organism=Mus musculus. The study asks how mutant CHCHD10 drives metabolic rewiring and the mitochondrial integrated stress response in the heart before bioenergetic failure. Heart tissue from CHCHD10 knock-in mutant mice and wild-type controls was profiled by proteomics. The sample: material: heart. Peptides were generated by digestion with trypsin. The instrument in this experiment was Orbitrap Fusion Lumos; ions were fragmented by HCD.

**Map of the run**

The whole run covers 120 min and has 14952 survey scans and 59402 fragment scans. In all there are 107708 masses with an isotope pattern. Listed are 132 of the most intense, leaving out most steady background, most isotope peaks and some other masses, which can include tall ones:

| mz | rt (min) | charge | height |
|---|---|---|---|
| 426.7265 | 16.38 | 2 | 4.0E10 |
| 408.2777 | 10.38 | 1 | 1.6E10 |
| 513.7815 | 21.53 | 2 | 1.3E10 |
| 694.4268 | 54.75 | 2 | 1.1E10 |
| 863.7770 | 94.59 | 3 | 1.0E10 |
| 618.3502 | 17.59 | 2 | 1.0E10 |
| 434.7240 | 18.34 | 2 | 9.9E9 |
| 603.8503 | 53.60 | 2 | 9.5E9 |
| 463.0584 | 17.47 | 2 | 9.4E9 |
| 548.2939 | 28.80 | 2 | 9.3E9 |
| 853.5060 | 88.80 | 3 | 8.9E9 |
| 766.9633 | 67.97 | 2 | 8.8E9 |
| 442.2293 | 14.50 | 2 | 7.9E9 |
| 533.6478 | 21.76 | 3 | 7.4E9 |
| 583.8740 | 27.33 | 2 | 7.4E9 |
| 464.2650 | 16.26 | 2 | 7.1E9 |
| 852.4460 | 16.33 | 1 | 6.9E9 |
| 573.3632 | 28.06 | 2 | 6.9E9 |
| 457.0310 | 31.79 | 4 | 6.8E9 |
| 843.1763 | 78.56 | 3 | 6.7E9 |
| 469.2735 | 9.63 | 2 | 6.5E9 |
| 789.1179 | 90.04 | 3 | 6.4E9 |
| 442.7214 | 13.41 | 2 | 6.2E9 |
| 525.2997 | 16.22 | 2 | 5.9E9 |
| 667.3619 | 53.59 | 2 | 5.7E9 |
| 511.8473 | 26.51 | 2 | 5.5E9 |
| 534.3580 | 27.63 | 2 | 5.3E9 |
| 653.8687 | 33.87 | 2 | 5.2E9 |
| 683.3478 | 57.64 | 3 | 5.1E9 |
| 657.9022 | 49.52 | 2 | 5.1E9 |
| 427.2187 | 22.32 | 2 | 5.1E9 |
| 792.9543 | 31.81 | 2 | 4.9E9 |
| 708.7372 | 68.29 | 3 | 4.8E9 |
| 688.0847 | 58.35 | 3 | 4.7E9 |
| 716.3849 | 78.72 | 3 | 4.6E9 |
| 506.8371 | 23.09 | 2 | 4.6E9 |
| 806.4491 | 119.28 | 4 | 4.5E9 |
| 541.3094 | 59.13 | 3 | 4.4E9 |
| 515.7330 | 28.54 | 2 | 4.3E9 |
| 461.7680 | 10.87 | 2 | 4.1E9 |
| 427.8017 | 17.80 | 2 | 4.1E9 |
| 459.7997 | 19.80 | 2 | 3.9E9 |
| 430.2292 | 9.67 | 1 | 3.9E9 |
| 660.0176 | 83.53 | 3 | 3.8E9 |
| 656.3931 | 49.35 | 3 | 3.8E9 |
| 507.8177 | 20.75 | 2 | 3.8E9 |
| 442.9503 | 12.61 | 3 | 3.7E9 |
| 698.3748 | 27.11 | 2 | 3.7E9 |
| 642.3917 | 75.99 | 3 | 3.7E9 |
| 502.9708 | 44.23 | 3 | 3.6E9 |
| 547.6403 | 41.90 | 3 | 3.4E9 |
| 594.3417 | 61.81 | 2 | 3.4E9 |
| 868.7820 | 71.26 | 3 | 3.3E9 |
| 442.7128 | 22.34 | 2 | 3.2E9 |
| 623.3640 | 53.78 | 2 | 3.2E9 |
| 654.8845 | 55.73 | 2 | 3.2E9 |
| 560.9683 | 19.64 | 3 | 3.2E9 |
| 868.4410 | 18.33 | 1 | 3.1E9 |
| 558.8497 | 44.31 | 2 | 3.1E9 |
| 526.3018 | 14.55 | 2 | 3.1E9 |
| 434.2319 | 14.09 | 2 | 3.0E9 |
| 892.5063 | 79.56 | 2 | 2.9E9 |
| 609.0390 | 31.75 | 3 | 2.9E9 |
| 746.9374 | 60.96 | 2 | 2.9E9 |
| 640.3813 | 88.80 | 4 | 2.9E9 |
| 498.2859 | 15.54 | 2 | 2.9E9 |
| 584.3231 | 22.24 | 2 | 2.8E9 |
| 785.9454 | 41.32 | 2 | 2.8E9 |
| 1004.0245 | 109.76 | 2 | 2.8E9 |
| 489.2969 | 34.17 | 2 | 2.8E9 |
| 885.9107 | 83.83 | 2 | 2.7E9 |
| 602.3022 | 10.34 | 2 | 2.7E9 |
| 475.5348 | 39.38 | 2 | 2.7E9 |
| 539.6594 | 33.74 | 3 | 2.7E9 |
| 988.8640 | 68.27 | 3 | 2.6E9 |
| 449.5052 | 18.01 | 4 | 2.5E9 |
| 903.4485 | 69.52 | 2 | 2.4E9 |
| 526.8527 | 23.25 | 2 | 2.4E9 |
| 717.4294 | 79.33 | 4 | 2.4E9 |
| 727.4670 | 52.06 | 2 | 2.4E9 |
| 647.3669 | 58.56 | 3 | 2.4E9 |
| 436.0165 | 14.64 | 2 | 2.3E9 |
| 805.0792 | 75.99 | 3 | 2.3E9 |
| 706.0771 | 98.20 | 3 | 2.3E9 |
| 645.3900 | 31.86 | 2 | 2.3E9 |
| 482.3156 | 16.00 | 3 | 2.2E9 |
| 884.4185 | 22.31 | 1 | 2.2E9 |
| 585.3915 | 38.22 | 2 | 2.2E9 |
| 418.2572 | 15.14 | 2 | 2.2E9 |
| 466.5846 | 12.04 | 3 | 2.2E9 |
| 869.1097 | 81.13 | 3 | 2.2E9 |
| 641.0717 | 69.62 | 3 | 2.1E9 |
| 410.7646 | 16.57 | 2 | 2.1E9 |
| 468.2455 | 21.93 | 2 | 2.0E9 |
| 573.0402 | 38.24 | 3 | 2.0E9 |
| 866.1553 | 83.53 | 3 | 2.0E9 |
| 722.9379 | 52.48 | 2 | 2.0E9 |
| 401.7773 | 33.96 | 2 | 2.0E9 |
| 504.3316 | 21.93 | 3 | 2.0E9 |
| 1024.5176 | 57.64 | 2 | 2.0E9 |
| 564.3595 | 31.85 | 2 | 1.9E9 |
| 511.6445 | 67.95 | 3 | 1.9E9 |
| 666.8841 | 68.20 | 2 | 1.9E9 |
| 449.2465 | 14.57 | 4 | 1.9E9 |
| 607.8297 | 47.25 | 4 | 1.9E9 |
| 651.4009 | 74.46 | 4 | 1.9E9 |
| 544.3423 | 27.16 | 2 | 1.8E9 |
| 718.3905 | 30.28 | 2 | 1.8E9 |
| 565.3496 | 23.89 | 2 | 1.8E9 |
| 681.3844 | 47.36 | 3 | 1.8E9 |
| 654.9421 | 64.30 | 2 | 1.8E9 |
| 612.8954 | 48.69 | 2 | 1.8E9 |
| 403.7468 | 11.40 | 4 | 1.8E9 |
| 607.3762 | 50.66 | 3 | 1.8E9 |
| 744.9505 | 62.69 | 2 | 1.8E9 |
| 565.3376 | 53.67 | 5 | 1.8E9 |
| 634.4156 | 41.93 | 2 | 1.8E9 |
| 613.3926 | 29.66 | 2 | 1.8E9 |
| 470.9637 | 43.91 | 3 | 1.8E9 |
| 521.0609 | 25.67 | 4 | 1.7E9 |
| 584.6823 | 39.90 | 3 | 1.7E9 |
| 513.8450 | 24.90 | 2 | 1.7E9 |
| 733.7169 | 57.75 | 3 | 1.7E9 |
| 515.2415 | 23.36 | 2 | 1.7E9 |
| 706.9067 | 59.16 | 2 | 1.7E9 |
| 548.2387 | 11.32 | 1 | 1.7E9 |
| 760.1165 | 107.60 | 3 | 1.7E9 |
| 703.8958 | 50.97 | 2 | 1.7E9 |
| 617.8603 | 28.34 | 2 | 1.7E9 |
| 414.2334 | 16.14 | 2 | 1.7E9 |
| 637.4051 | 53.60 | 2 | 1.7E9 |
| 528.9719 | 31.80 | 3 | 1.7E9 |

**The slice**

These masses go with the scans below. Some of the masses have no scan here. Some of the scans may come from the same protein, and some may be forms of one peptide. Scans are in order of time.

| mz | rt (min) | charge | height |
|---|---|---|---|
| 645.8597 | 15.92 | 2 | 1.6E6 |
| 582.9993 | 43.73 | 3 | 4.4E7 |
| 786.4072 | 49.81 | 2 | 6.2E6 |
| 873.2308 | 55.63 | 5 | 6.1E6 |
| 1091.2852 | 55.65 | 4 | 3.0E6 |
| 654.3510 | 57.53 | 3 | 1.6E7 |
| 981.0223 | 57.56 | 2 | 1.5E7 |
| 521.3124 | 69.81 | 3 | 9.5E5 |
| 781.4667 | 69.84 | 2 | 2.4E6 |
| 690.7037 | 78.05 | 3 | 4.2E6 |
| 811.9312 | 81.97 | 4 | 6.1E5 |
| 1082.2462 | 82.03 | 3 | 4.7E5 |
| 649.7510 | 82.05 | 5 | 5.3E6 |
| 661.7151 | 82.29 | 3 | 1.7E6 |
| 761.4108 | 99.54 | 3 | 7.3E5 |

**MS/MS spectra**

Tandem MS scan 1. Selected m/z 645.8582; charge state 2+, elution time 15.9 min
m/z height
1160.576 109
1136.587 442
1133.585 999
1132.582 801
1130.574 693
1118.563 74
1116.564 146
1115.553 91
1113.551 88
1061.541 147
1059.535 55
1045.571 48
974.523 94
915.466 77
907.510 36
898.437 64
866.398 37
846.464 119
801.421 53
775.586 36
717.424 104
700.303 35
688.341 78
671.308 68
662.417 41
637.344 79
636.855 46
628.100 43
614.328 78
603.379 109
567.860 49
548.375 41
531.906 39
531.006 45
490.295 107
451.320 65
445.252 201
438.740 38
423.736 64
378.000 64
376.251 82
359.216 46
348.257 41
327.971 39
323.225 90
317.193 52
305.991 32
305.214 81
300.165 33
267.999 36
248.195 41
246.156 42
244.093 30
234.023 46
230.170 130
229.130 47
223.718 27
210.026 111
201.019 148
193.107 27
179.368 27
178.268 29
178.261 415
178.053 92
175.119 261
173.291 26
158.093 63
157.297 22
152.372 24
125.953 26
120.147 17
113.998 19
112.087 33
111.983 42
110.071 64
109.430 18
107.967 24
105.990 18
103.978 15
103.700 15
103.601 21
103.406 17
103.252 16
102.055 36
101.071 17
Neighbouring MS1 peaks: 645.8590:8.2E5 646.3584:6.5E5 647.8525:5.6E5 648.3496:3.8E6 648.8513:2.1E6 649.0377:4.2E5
Top candidate: [+304.2071]-ANLNEQAAR, probability 99%
Source protein: Alpha-internexin (Ina, P46660)
Identified fragments:
175.119 y1
445.252 y4
846.464 b5
603.379 b3
490.295 b2
717.424 b4
974.523 b6
376.251 b1
305.214 whole tag
637.344 precursor-NH3^2+
688.341 y6
915.466 y8
671.308 y6-NH3
898.437 y8-NH3
158.093 y1-NH3
801.421 y7
317.193 y3
229.130 y2-NH3
636.855 precursor-H2O^2+
246.156 y2
348.257 a1
102.055 immonium E
300.165 y3-NH3
112.087 immonium R-NH3
101.071 immonium Q

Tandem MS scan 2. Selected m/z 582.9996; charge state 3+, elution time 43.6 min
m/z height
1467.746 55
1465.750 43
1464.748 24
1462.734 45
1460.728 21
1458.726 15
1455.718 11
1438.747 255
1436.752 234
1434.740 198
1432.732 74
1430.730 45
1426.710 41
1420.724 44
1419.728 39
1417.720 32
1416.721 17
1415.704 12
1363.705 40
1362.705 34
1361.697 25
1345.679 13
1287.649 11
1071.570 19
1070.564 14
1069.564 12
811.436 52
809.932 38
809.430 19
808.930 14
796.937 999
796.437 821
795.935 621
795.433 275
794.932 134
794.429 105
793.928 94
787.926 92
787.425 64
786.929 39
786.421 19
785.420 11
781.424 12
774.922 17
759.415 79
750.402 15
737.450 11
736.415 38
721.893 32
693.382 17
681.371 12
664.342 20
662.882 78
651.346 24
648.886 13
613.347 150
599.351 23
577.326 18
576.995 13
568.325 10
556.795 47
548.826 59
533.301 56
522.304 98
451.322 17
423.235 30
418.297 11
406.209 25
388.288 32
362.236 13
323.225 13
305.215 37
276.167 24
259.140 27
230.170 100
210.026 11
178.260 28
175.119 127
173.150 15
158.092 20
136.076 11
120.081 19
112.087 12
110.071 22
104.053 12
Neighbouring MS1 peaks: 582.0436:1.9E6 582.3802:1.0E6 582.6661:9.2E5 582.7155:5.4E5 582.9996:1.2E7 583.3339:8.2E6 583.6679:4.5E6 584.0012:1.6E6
Top candidate: [+304.2071]-GGNMK[+304.2071]EVFTR, probability 90%
Source protein: Creatine kinase B-type (Ckb, Q04447)
Identified fragments:
613.347 b6^2+
175.119 y1
522.304 y4
662.882 b7^2+
548.826 b5^2+
533.301 b3
736.415 b8^2+
305.215 whole tag
423.235 y3
259.140 y2-NH3
406.209 y3-NH3
276.167 y2
651.346 y5
158.092 y1-NH3
664.342 b4
120.081 immonium F
577.326 precursor-NH3^3+
693.382 y9^2+
576.995 precursor-H2O^3+
362.236 b1
104.053 immonium M
112.087 immonium R-NH3

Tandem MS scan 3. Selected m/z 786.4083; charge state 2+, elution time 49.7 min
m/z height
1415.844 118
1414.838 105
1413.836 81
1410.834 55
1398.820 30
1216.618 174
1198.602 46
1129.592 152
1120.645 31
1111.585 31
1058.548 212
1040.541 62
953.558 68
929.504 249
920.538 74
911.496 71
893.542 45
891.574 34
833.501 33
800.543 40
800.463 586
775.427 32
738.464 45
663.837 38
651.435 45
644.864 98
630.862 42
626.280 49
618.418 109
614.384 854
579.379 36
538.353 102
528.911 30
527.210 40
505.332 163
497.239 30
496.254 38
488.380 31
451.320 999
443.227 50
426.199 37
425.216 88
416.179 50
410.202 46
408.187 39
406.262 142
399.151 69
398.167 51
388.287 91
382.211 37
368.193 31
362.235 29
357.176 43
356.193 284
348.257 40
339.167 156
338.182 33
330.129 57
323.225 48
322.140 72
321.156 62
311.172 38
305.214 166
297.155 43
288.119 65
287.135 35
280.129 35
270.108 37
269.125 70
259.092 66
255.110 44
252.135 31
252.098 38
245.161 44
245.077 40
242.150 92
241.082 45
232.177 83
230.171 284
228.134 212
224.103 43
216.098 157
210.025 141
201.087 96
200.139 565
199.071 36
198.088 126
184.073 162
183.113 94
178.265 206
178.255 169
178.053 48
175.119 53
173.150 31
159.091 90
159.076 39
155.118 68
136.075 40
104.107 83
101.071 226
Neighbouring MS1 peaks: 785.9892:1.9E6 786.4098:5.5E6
Top candidate: NLQSAEEWYK[+304.2071], probability 99%
Source protein: Alpha-internexin (Ina, P46660)
Identified fragments:
451.320 y1
614.384 y2
800.463 y3
200.139 a2
356.193 b3
929.504 y4
101.071 immonium Q
228.134 b2
1058.548 y5
1216.618 y7
305.214 whole tag
216.098 internal QS
339.167 b3-NH3
1129.592 y6
198.088 internal QS-H2O
201.087 internal AE
242.150 internal LQ
159.091 immonium W
425.216 b4-H2O
911.496 y4-H2O
269.125 internal QSA-H2O
259.092 internal EE
288.119 internal SAE
1040.541 y5-H2O
330.129 internal AEE
416.179 internal QSAE
443.227 b4
626.280 b6-NH3
1198.602 y7-H2O
241.082 internal EE-H2O
136.075 immonium Y
159.076 internal SA
663.837 y8-H2O^2+
496.254 b5-H2O
270.108 internal SAE-H2O
426.199 b4-NH3
287.135 internal QSA
338.182 b3-H2O
1111.585 y6-H2O
497.239 b5-NH3

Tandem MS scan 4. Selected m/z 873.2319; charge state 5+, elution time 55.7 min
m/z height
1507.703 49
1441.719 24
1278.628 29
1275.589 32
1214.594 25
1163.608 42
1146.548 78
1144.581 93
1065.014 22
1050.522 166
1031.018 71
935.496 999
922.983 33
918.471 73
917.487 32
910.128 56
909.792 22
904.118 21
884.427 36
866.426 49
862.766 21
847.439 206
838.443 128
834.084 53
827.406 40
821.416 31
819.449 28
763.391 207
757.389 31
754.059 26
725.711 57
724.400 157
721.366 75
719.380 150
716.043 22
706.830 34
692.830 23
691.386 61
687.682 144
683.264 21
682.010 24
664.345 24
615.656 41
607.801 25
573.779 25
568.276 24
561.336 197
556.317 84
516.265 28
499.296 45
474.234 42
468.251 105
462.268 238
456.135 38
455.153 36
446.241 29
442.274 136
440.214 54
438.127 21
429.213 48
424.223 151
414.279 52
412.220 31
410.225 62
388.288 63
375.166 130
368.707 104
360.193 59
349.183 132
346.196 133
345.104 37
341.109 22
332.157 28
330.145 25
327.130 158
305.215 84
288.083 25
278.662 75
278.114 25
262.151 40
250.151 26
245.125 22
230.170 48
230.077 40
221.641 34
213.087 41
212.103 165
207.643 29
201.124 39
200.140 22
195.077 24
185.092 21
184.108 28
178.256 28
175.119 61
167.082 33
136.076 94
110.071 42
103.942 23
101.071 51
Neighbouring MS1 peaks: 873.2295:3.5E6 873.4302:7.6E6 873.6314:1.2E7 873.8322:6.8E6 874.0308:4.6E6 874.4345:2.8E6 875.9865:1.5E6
Top candidate: [+304.2071]-HGGYQPSDEHK[+304.2071]TDLNPDNLQGGDDLDPNYVLSSR, probability 99%
Source protein: Creatine kinase B-type (Ckb, Q04447)
Identified fragments:
935.496 y8
462.268 y4
763.391 b15^3+
847.439 b5
561.336 y5
1050.522 y9
212.103 internal NP
327.130 internal NPD
724.400 y6
424.223 b5^2+
719.380 b4
687.682 b13^3+
442.274 b1
349.183 y3
375.166 internal PNY
838.443 y7
468.251 y8^2+
136.076 immonium Y
1144.581 b15^2+
556.317 b3
305.215 whole tag
1146.548 b8
278.662 b3^2+
918.471 y8-NH3
1031.018 b13^2+
175.119 y1
691.386 a4
360.193 b4^2+
910.128 b19^3+ isotope
440.214 internal DLNP
834.084 b17^3+
414.279 a1
101.071 immonium Q
1507.703 y14
499.296 b2
1163.608 y10
474.234 internal PNYV
110.071 immonium H
213.087 internal PD
615.656 b11^3+
262.151 y2
230.077 internal DN
201.124 internal LS
345.104 internal GGDD
221.641 b1^2+
706.830 b10^2+
922.983 b11^2+
167.082 internal PS-H2O
1275.589 b9
917.487 y8-H2O
821.416 y7-NH3
1278.628 y11
184.108 internal NP-CO
332.157 y3-NH3
819.449 a5
516.265 b7^2+
250.151 b2^2+
573.779 b8^2+
278.114 internal NY
288.083 internal GDD
568.276 internal PDNLQ
245.125 y2-NH3
909.792 b19^3+
185.092 internal PS

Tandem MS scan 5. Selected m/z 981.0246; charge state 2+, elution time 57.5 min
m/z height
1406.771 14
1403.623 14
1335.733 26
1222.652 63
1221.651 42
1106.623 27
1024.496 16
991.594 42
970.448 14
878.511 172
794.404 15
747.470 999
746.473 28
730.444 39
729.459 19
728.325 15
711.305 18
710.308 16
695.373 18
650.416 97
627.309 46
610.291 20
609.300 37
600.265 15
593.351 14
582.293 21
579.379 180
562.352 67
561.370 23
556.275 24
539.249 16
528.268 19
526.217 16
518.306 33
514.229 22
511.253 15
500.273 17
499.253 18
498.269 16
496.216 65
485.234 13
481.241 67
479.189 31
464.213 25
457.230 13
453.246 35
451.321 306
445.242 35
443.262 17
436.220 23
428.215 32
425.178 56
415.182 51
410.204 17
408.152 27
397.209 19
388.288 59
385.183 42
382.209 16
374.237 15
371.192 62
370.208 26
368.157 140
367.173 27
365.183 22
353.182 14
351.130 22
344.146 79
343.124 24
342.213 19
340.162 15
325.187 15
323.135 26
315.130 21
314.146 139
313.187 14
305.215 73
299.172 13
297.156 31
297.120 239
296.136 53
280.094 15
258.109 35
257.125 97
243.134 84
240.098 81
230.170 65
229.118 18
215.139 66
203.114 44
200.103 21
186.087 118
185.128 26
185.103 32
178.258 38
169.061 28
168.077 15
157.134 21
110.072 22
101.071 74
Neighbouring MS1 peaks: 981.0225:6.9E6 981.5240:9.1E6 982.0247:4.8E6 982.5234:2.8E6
Top candidate: LEQGQAIDDLMPAQK[+304.2071], probability 99%
Source protein: Creatine kinase B-type (Ckb, Q04447)
Identified fragments:
747.470 y4
451.321 y1
297.120 internal EQG-H2O
579.379 y2
878.511 y5
314.146 internal QGQ
186.087 internal QG
650.416 y3
257.125 internal GQA
243.134 b2
240.098 internal EQ-H2O
344.146 internal IDD
101.071 immonium Q
305.215 whole tag
562.352 y2-NH3
215.139 a2
1222.652 y8 isotope
371.192 b3
415.182 internal AIDD
627.309 b6
1221.651 y8
991.594 y6
385.183 internal QGQA
730.444 y4-NH3
609.300 b6-H2O
258.109 internal EQ
428.215 b4
297.156 internal PAQ
1106.623 y7
185.128 internal AI
370.208 internal GQAI
556.275 b5
561.370 y2-H2O
315.130 internal EQG
157.134 internal AI-CO
200.103 internal QA
729.459 y4-H2O
229.118 internal ID
410.204 b4-H2O
539.249 b5-NH3
970.448 b9
353.182 b3-H2O
313.187 internal QAI
457.230 internal IDDL

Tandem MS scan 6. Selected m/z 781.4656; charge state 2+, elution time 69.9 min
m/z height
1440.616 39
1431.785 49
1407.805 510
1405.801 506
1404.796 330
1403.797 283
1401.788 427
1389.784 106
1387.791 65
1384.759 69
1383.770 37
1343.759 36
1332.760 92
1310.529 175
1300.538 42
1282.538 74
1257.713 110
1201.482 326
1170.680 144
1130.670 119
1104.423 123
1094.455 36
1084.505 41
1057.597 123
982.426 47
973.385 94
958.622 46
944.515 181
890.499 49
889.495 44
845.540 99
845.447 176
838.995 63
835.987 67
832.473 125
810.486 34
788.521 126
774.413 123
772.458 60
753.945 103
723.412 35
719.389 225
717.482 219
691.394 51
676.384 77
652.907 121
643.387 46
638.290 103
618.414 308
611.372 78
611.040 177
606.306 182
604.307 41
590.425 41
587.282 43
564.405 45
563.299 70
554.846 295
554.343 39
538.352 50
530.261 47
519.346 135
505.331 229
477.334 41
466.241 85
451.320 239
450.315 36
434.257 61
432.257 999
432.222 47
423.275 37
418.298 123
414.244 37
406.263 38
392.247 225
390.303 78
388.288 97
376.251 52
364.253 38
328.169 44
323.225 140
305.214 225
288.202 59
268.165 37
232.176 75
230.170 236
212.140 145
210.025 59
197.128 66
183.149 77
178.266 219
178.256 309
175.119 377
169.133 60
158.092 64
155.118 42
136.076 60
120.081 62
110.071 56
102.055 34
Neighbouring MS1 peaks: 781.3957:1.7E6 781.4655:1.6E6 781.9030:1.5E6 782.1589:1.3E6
Top candidate: [+304.2071]-SLIVAGLGDGSIR, probability 99%
Source protein: Regulatory-associated protein of mTOR (Rptor, Q8K4Q0)
Identified fragments:
432.257 y4
175.119 y1
618.414 b3
505.331 b2
305.214 whole tag
392.247 b1
717.482 b4
944.515 y10
845.447 y9
1170.680 y12
788.521 b5
774.413 y8
1057.597 y11
1130.670 b9
845.540 b6
158.092 y1-NH3
772.458 precursor-H2O^2+
288.202 y2
530.261 y5-NH3
958.622 b7
587.282 y6-NH3
477.334 a2
604.307 y6
590.425 a3
364.253 a1
414.244 y4-H2O

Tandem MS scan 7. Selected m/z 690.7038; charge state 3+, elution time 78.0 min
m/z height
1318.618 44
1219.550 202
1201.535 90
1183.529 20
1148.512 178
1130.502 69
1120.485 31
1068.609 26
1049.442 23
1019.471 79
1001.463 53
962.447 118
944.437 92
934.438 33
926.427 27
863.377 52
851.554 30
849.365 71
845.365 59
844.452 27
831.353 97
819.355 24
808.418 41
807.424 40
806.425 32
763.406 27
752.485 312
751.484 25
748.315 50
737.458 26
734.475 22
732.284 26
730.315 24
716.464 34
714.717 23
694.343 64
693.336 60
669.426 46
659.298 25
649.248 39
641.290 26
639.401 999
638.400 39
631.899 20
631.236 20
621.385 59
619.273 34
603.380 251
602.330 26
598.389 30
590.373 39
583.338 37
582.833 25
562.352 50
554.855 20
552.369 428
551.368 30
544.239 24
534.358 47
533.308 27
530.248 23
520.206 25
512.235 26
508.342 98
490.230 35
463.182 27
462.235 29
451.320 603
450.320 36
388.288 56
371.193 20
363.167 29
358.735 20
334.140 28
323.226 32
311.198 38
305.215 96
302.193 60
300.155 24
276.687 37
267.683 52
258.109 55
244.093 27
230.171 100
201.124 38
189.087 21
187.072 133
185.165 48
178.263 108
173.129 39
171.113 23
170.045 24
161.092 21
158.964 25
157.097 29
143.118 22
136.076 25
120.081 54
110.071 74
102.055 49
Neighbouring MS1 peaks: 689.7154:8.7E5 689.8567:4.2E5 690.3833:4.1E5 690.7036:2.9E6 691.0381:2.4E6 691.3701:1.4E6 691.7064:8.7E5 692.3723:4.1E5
Top candidate: VGEGFEETLGEAVISTK[+304.2071], probability 50% or VGEGFEETLGEAVLSTK[+304.2071], probability 50%
These differ only by I and L, which have the same mass.
Source protein: Alpha-internexin (Ina, P46660)
Identified fragments for the leading candidate:
639.401 y3
451.320 y1
552.369 y2
752.485 y4
1219.550 b12
1148.512 b11
187.072 internal GE
962.447 b9
831.353 b8-H2O
305.215 whole tag
944.437 b9-H2O
1201.535 b12-H2O
1019.471 b10
849.365 b8
1130.502 b11-H2O
621.385 y3-H2O
258.109 internal GEA
120.081 immonium F
1001.463 b10-H2O
267.683 y2-H2O^2+
748.315 b7
102.055 immonium E
534.358 y2-H2O
1318.618 b13
173.129 internal IS-CO
201.124 internal IS
311.198 y3-H2O^2+
276.687 y2^2+
490.230 b5
619.273 b6
851.554 y5
462.235 a5
157.097 b2
334.140 internal EGF
244.093 internal GEG
463.182 internal EGFE
300.155 internal LGE
171.113 internal LG
734.475 y4-H2O
143.118 internal LG-CO
161.092 internal ST-CO
189.087 internal ST
371.193 internal LGEA

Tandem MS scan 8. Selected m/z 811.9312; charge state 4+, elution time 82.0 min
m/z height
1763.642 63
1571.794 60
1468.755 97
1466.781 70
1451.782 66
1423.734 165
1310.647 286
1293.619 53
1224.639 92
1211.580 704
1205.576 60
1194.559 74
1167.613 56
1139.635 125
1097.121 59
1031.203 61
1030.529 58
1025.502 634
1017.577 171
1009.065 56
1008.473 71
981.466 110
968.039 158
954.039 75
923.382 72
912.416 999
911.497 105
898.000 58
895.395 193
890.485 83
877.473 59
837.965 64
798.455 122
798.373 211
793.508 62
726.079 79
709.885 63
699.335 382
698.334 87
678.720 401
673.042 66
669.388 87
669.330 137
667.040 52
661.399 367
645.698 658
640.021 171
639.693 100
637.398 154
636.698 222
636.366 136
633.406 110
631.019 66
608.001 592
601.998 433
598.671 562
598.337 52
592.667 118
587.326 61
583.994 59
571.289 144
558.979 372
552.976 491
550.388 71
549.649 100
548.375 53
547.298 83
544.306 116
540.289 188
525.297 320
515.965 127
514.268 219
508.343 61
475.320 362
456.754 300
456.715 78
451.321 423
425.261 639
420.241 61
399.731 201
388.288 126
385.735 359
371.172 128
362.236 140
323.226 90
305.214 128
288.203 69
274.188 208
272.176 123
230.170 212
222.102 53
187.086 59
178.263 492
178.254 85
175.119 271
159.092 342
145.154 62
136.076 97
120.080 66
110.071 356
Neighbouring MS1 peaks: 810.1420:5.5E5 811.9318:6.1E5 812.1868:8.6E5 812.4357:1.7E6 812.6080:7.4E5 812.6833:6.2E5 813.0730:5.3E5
Top candidate: [+304.2071]-GIWHNDNK[+304.2071]TFLVWINEEDHLR, probability 90%
Source protein: Creatine kinase B-type (Ckb, Q04447)
Identified fragments:
912.416 y7
1211.580 y9
645.698 b11^3+
425.261 y3
1025.502 y8
608.001 b10^3+
678.720 b12^3+
558.979 b9^3+
661.399 b3
475.320 b2
110.071 immonium H
159.092 immonium W
525.297 b8^3+
456.754 b5^2+
1310.647 y10
175.119 y1
514.268 b6^2+
798.373 y6
399.731 b4^2+
895.395 y7-NH3
540.289 y4
1017.577 b12^2+
1423.734 y11
968.039 b11^2+
571.289 b7^2+
362.236 b1
669.330 y5
305.214 whole tag
798.455 b4
633.406 a3
911.497 b10^2+
456.715 y7^2+
1194.559 y9-NH3
1008.473 y8-NH3
288.203 y2
120.080 immonium F
837.965 b9^2+
1009.065 b12-NH3^2+
1293.619 y10-NH3

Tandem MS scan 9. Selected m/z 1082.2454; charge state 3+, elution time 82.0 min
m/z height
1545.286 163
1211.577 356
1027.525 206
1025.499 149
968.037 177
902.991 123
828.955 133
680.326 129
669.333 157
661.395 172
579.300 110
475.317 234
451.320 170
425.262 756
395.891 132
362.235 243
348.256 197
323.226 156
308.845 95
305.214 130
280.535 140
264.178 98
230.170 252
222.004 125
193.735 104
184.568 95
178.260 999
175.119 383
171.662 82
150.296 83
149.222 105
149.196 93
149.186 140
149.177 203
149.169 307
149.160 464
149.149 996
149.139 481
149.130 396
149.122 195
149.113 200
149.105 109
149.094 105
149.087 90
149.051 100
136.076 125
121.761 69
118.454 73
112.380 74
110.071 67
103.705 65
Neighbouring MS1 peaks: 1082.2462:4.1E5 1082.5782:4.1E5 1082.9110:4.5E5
Same neutral mass as scan 8, in a different charge state and at about the same time. Recurring here: scan 8's b2, b3, b11^2+, y1, y3, y5, y8 and y9.
Top candidate: [+304.2071]-GIWHNDNK[+304.2071]TFLVWINEEDHLR, probability 99%
Source protein: Creatine kinase B-type (Ckb, Q04447)
Identified fragments:
425.262 y3
175.119 y1
1211.577 y9
362.235 b1
475.317 b2
1027.525 b6
968.037 b11^2+
661.395 b3
669.333 y5
1025.499 y8
828.955 b9-H2O^2+
305.214 whole tag
902.991 b10-NH3^2+
110.071 immonium H

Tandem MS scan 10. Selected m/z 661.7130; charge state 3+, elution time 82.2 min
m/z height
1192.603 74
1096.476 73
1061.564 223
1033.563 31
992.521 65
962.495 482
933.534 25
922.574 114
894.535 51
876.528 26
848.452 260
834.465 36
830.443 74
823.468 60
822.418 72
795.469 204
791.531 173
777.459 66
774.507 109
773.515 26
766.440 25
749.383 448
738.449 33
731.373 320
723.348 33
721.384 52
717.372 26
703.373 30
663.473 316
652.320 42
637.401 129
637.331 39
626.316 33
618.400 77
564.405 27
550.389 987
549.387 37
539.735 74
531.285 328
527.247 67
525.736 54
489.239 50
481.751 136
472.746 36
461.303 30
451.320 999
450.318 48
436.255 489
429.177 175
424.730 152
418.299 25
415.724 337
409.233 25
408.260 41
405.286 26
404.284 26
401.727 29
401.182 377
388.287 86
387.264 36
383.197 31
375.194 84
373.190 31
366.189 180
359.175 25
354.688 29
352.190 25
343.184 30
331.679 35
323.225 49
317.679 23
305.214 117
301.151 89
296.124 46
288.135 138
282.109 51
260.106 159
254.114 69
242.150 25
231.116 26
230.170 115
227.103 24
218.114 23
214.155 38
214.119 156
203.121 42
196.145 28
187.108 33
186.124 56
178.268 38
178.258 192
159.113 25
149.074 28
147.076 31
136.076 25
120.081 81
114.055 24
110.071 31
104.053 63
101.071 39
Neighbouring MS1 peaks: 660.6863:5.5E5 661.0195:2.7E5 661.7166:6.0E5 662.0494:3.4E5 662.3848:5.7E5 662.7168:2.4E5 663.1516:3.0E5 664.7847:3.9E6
Top candidate: [+304.2071]-MPESVNVMQIVK[+304.2071], probability 99%
Source protein: Regulatory-associated protein of mTOR (Rptor, Q8K4Q0)
Identified fragments:
451.320 y1
550.389 y2
436.255 b1
962.495 b6
749.383 b4
731.373 b4-H2O
663.473 y3
848.452 b5
1061.564 b7
791.531 y4
260.106 internal MQ
214.119 internal VN
305.214 whole tag
922.574 y5
774.507 y4-NH3
301.151 internal SVN
830.443 b5-H2O
1192.603 b8
527.247 internal PESVN
104.053 immonium M
186.124 internal VN-CO
721.384 a4
203.121 internal VM-CO
408.260 a1
101.071 immonium Q
214.155 internal QI-CO
187.108 internal SV
626.316 internal PESVNV
373.190 internal MQI
1033.563 a7
231.116 internal VM
359.175 internal VMQ
159.113 internal SV-CO
242.150 internal QI
227.103 internal PE

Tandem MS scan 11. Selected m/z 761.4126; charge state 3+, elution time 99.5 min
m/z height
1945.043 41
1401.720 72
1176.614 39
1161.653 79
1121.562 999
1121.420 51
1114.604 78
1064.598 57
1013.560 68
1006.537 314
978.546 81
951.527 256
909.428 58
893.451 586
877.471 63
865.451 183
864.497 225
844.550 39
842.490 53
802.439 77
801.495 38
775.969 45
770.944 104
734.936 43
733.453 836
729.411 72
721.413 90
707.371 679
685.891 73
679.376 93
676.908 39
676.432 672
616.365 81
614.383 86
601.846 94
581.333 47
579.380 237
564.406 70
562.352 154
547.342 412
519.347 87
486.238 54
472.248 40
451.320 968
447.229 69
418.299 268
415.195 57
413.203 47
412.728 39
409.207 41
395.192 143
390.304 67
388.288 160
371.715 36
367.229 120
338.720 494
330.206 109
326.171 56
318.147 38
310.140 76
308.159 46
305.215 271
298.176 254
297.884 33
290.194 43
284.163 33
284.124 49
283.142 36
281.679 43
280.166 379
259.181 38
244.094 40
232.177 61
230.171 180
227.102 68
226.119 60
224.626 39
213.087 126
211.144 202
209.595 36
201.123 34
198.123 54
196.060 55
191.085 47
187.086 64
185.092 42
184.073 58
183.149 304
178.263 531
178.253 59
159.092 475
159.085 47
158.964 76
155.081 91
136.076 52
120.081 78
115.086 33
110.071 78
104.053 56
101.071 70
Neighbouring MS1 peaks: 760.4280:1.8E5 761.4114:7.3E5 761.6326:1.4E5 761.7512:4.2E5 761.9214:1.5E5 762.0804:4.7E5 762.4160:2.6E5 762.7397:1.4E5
Top candidate: [+304.2071]-LEC[+57.0215]WIDPLSMGPQK[+304.2071], probability 99%
Source protein: Regulatory-associated protein of mTOR (Rptor, Q8K4Q0)
Identified fragments:
1121.562 b6
451.320 y1
733.453 y4
707.371 b3
676.432 y3
893.451 b4
338.720 y3^2+
159.092 immonium W
547.342 b2
280.166 internal PLS-H2O
1006.537 b5
183.149 internal PL-CO
305.215 whole tag
418.299 b1
951.527 y6
298.176 internal PLS
579.380 y2
864.497 y5
211.144 internal PL
865.451 a4
562.352 y2-NH3
213.087 internal DP
367.229 y4^2+
330.206 y3-NH3^2+
679.376 a3
155.081 internal GP
519.347 a2
978.546 a5
1161.653 y8
101.071 immonium Q
390.304 a1
226.119 internal PQ
415.195 internal WID
1064.598 y7
104.053 immonium M
326.171 internal IDP
198.123 internal PQ-CO
486.238 internal PLSMG
413.203 internal DPLS
581.333 y8^2+
281.679 y2-NH3^2+
290.194 y2^2+
185.092 internal DP-CO
283.142 internal GPQ
201.123 internal LS

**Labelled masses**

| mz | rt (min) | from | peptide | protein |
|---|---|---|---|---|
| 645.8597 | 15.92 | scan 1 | [+304.2071]-ANLNEQAAR | Ina |
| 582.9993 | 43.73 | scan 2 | [+304.2071]-GGNMK[+304.2071]EVFTR | Ckb |
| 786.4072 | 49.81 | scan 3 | NLQSAEEWYK[+304.2071] | Ina |
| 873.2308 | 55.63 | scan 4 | [+304.2071]-HGGYQPSDEHK[+304.2071]TDLNPDNLQGGDDLDPNYVLSSR | Ckb |
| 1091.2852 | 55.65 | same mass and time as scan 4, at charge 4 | [+304.2071]-HGGYQPSDEHK[+304.2071]TDLNPDNLQGGDDLDPNYVLSSR | Ckb |
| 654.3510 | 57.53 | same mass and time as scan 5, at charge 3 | LEQGQAIDDLMPAQK[+304.2071] | Ckb |
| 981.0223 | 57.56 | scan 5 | LEQGQAIDDLMPAQK[+304.2071] | Ckb |
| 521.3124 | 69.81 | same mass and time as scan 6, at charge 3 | [+304.2071]-SLIVAGLGDGSIR | Rptor |
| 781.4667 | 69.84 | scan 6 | [+304.2071]-SLIVAGLGDGSIR | Rptor |
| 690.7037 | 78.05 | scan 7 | VGEGFEETLGEAVISTK[+304.2071] (I or L uncertain) | Ina |
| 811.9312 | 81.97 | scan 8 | [+304.2071]-GIWHNDNK[+304.2071]TFLVWINEEDHLR | Ckb |
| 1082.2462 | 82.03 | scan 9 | [+304.2071]-GIWHNDNK[+304.2071]TFLVWINEEDHLR | Ckb |
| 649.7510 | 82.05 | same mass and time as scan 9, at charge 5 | [+304.2071]-GIWHNDNK[+304.2071]TFLVWINEEDHLR | Ckb |
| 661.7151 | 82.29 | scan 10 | [+304.2071]-MPESVNVMQIVK[+304.2071] | Rptor |
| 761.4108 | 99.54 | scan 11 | [+304.2071]-LEC[+57.0215]WIDPLSMGPQK[+304.2071] | Rptor |

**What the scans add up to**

- Scans 1, 3 and 7: 3 peptides of Alpha-internexin (Ina, P46660). These scans cover residues 279-288, 292-300 and 468-484 of its 501 residues.
- Scans 2, 4, 5, 8 and 9: 4 peptides of Creatine kinase B-type (Ckb, Q04447). These scans cover residues 97-130, 216-236, 243-252 and 367-381 of its 381 residues.
- Scans 6, 10 and 11: 3 peptides of Regulatory-associated protein of mTOR (Rptor, Q8K4Q0). These scans cover residues 84-97, 1179-1191 and 1243-1254 of its 1335 residues.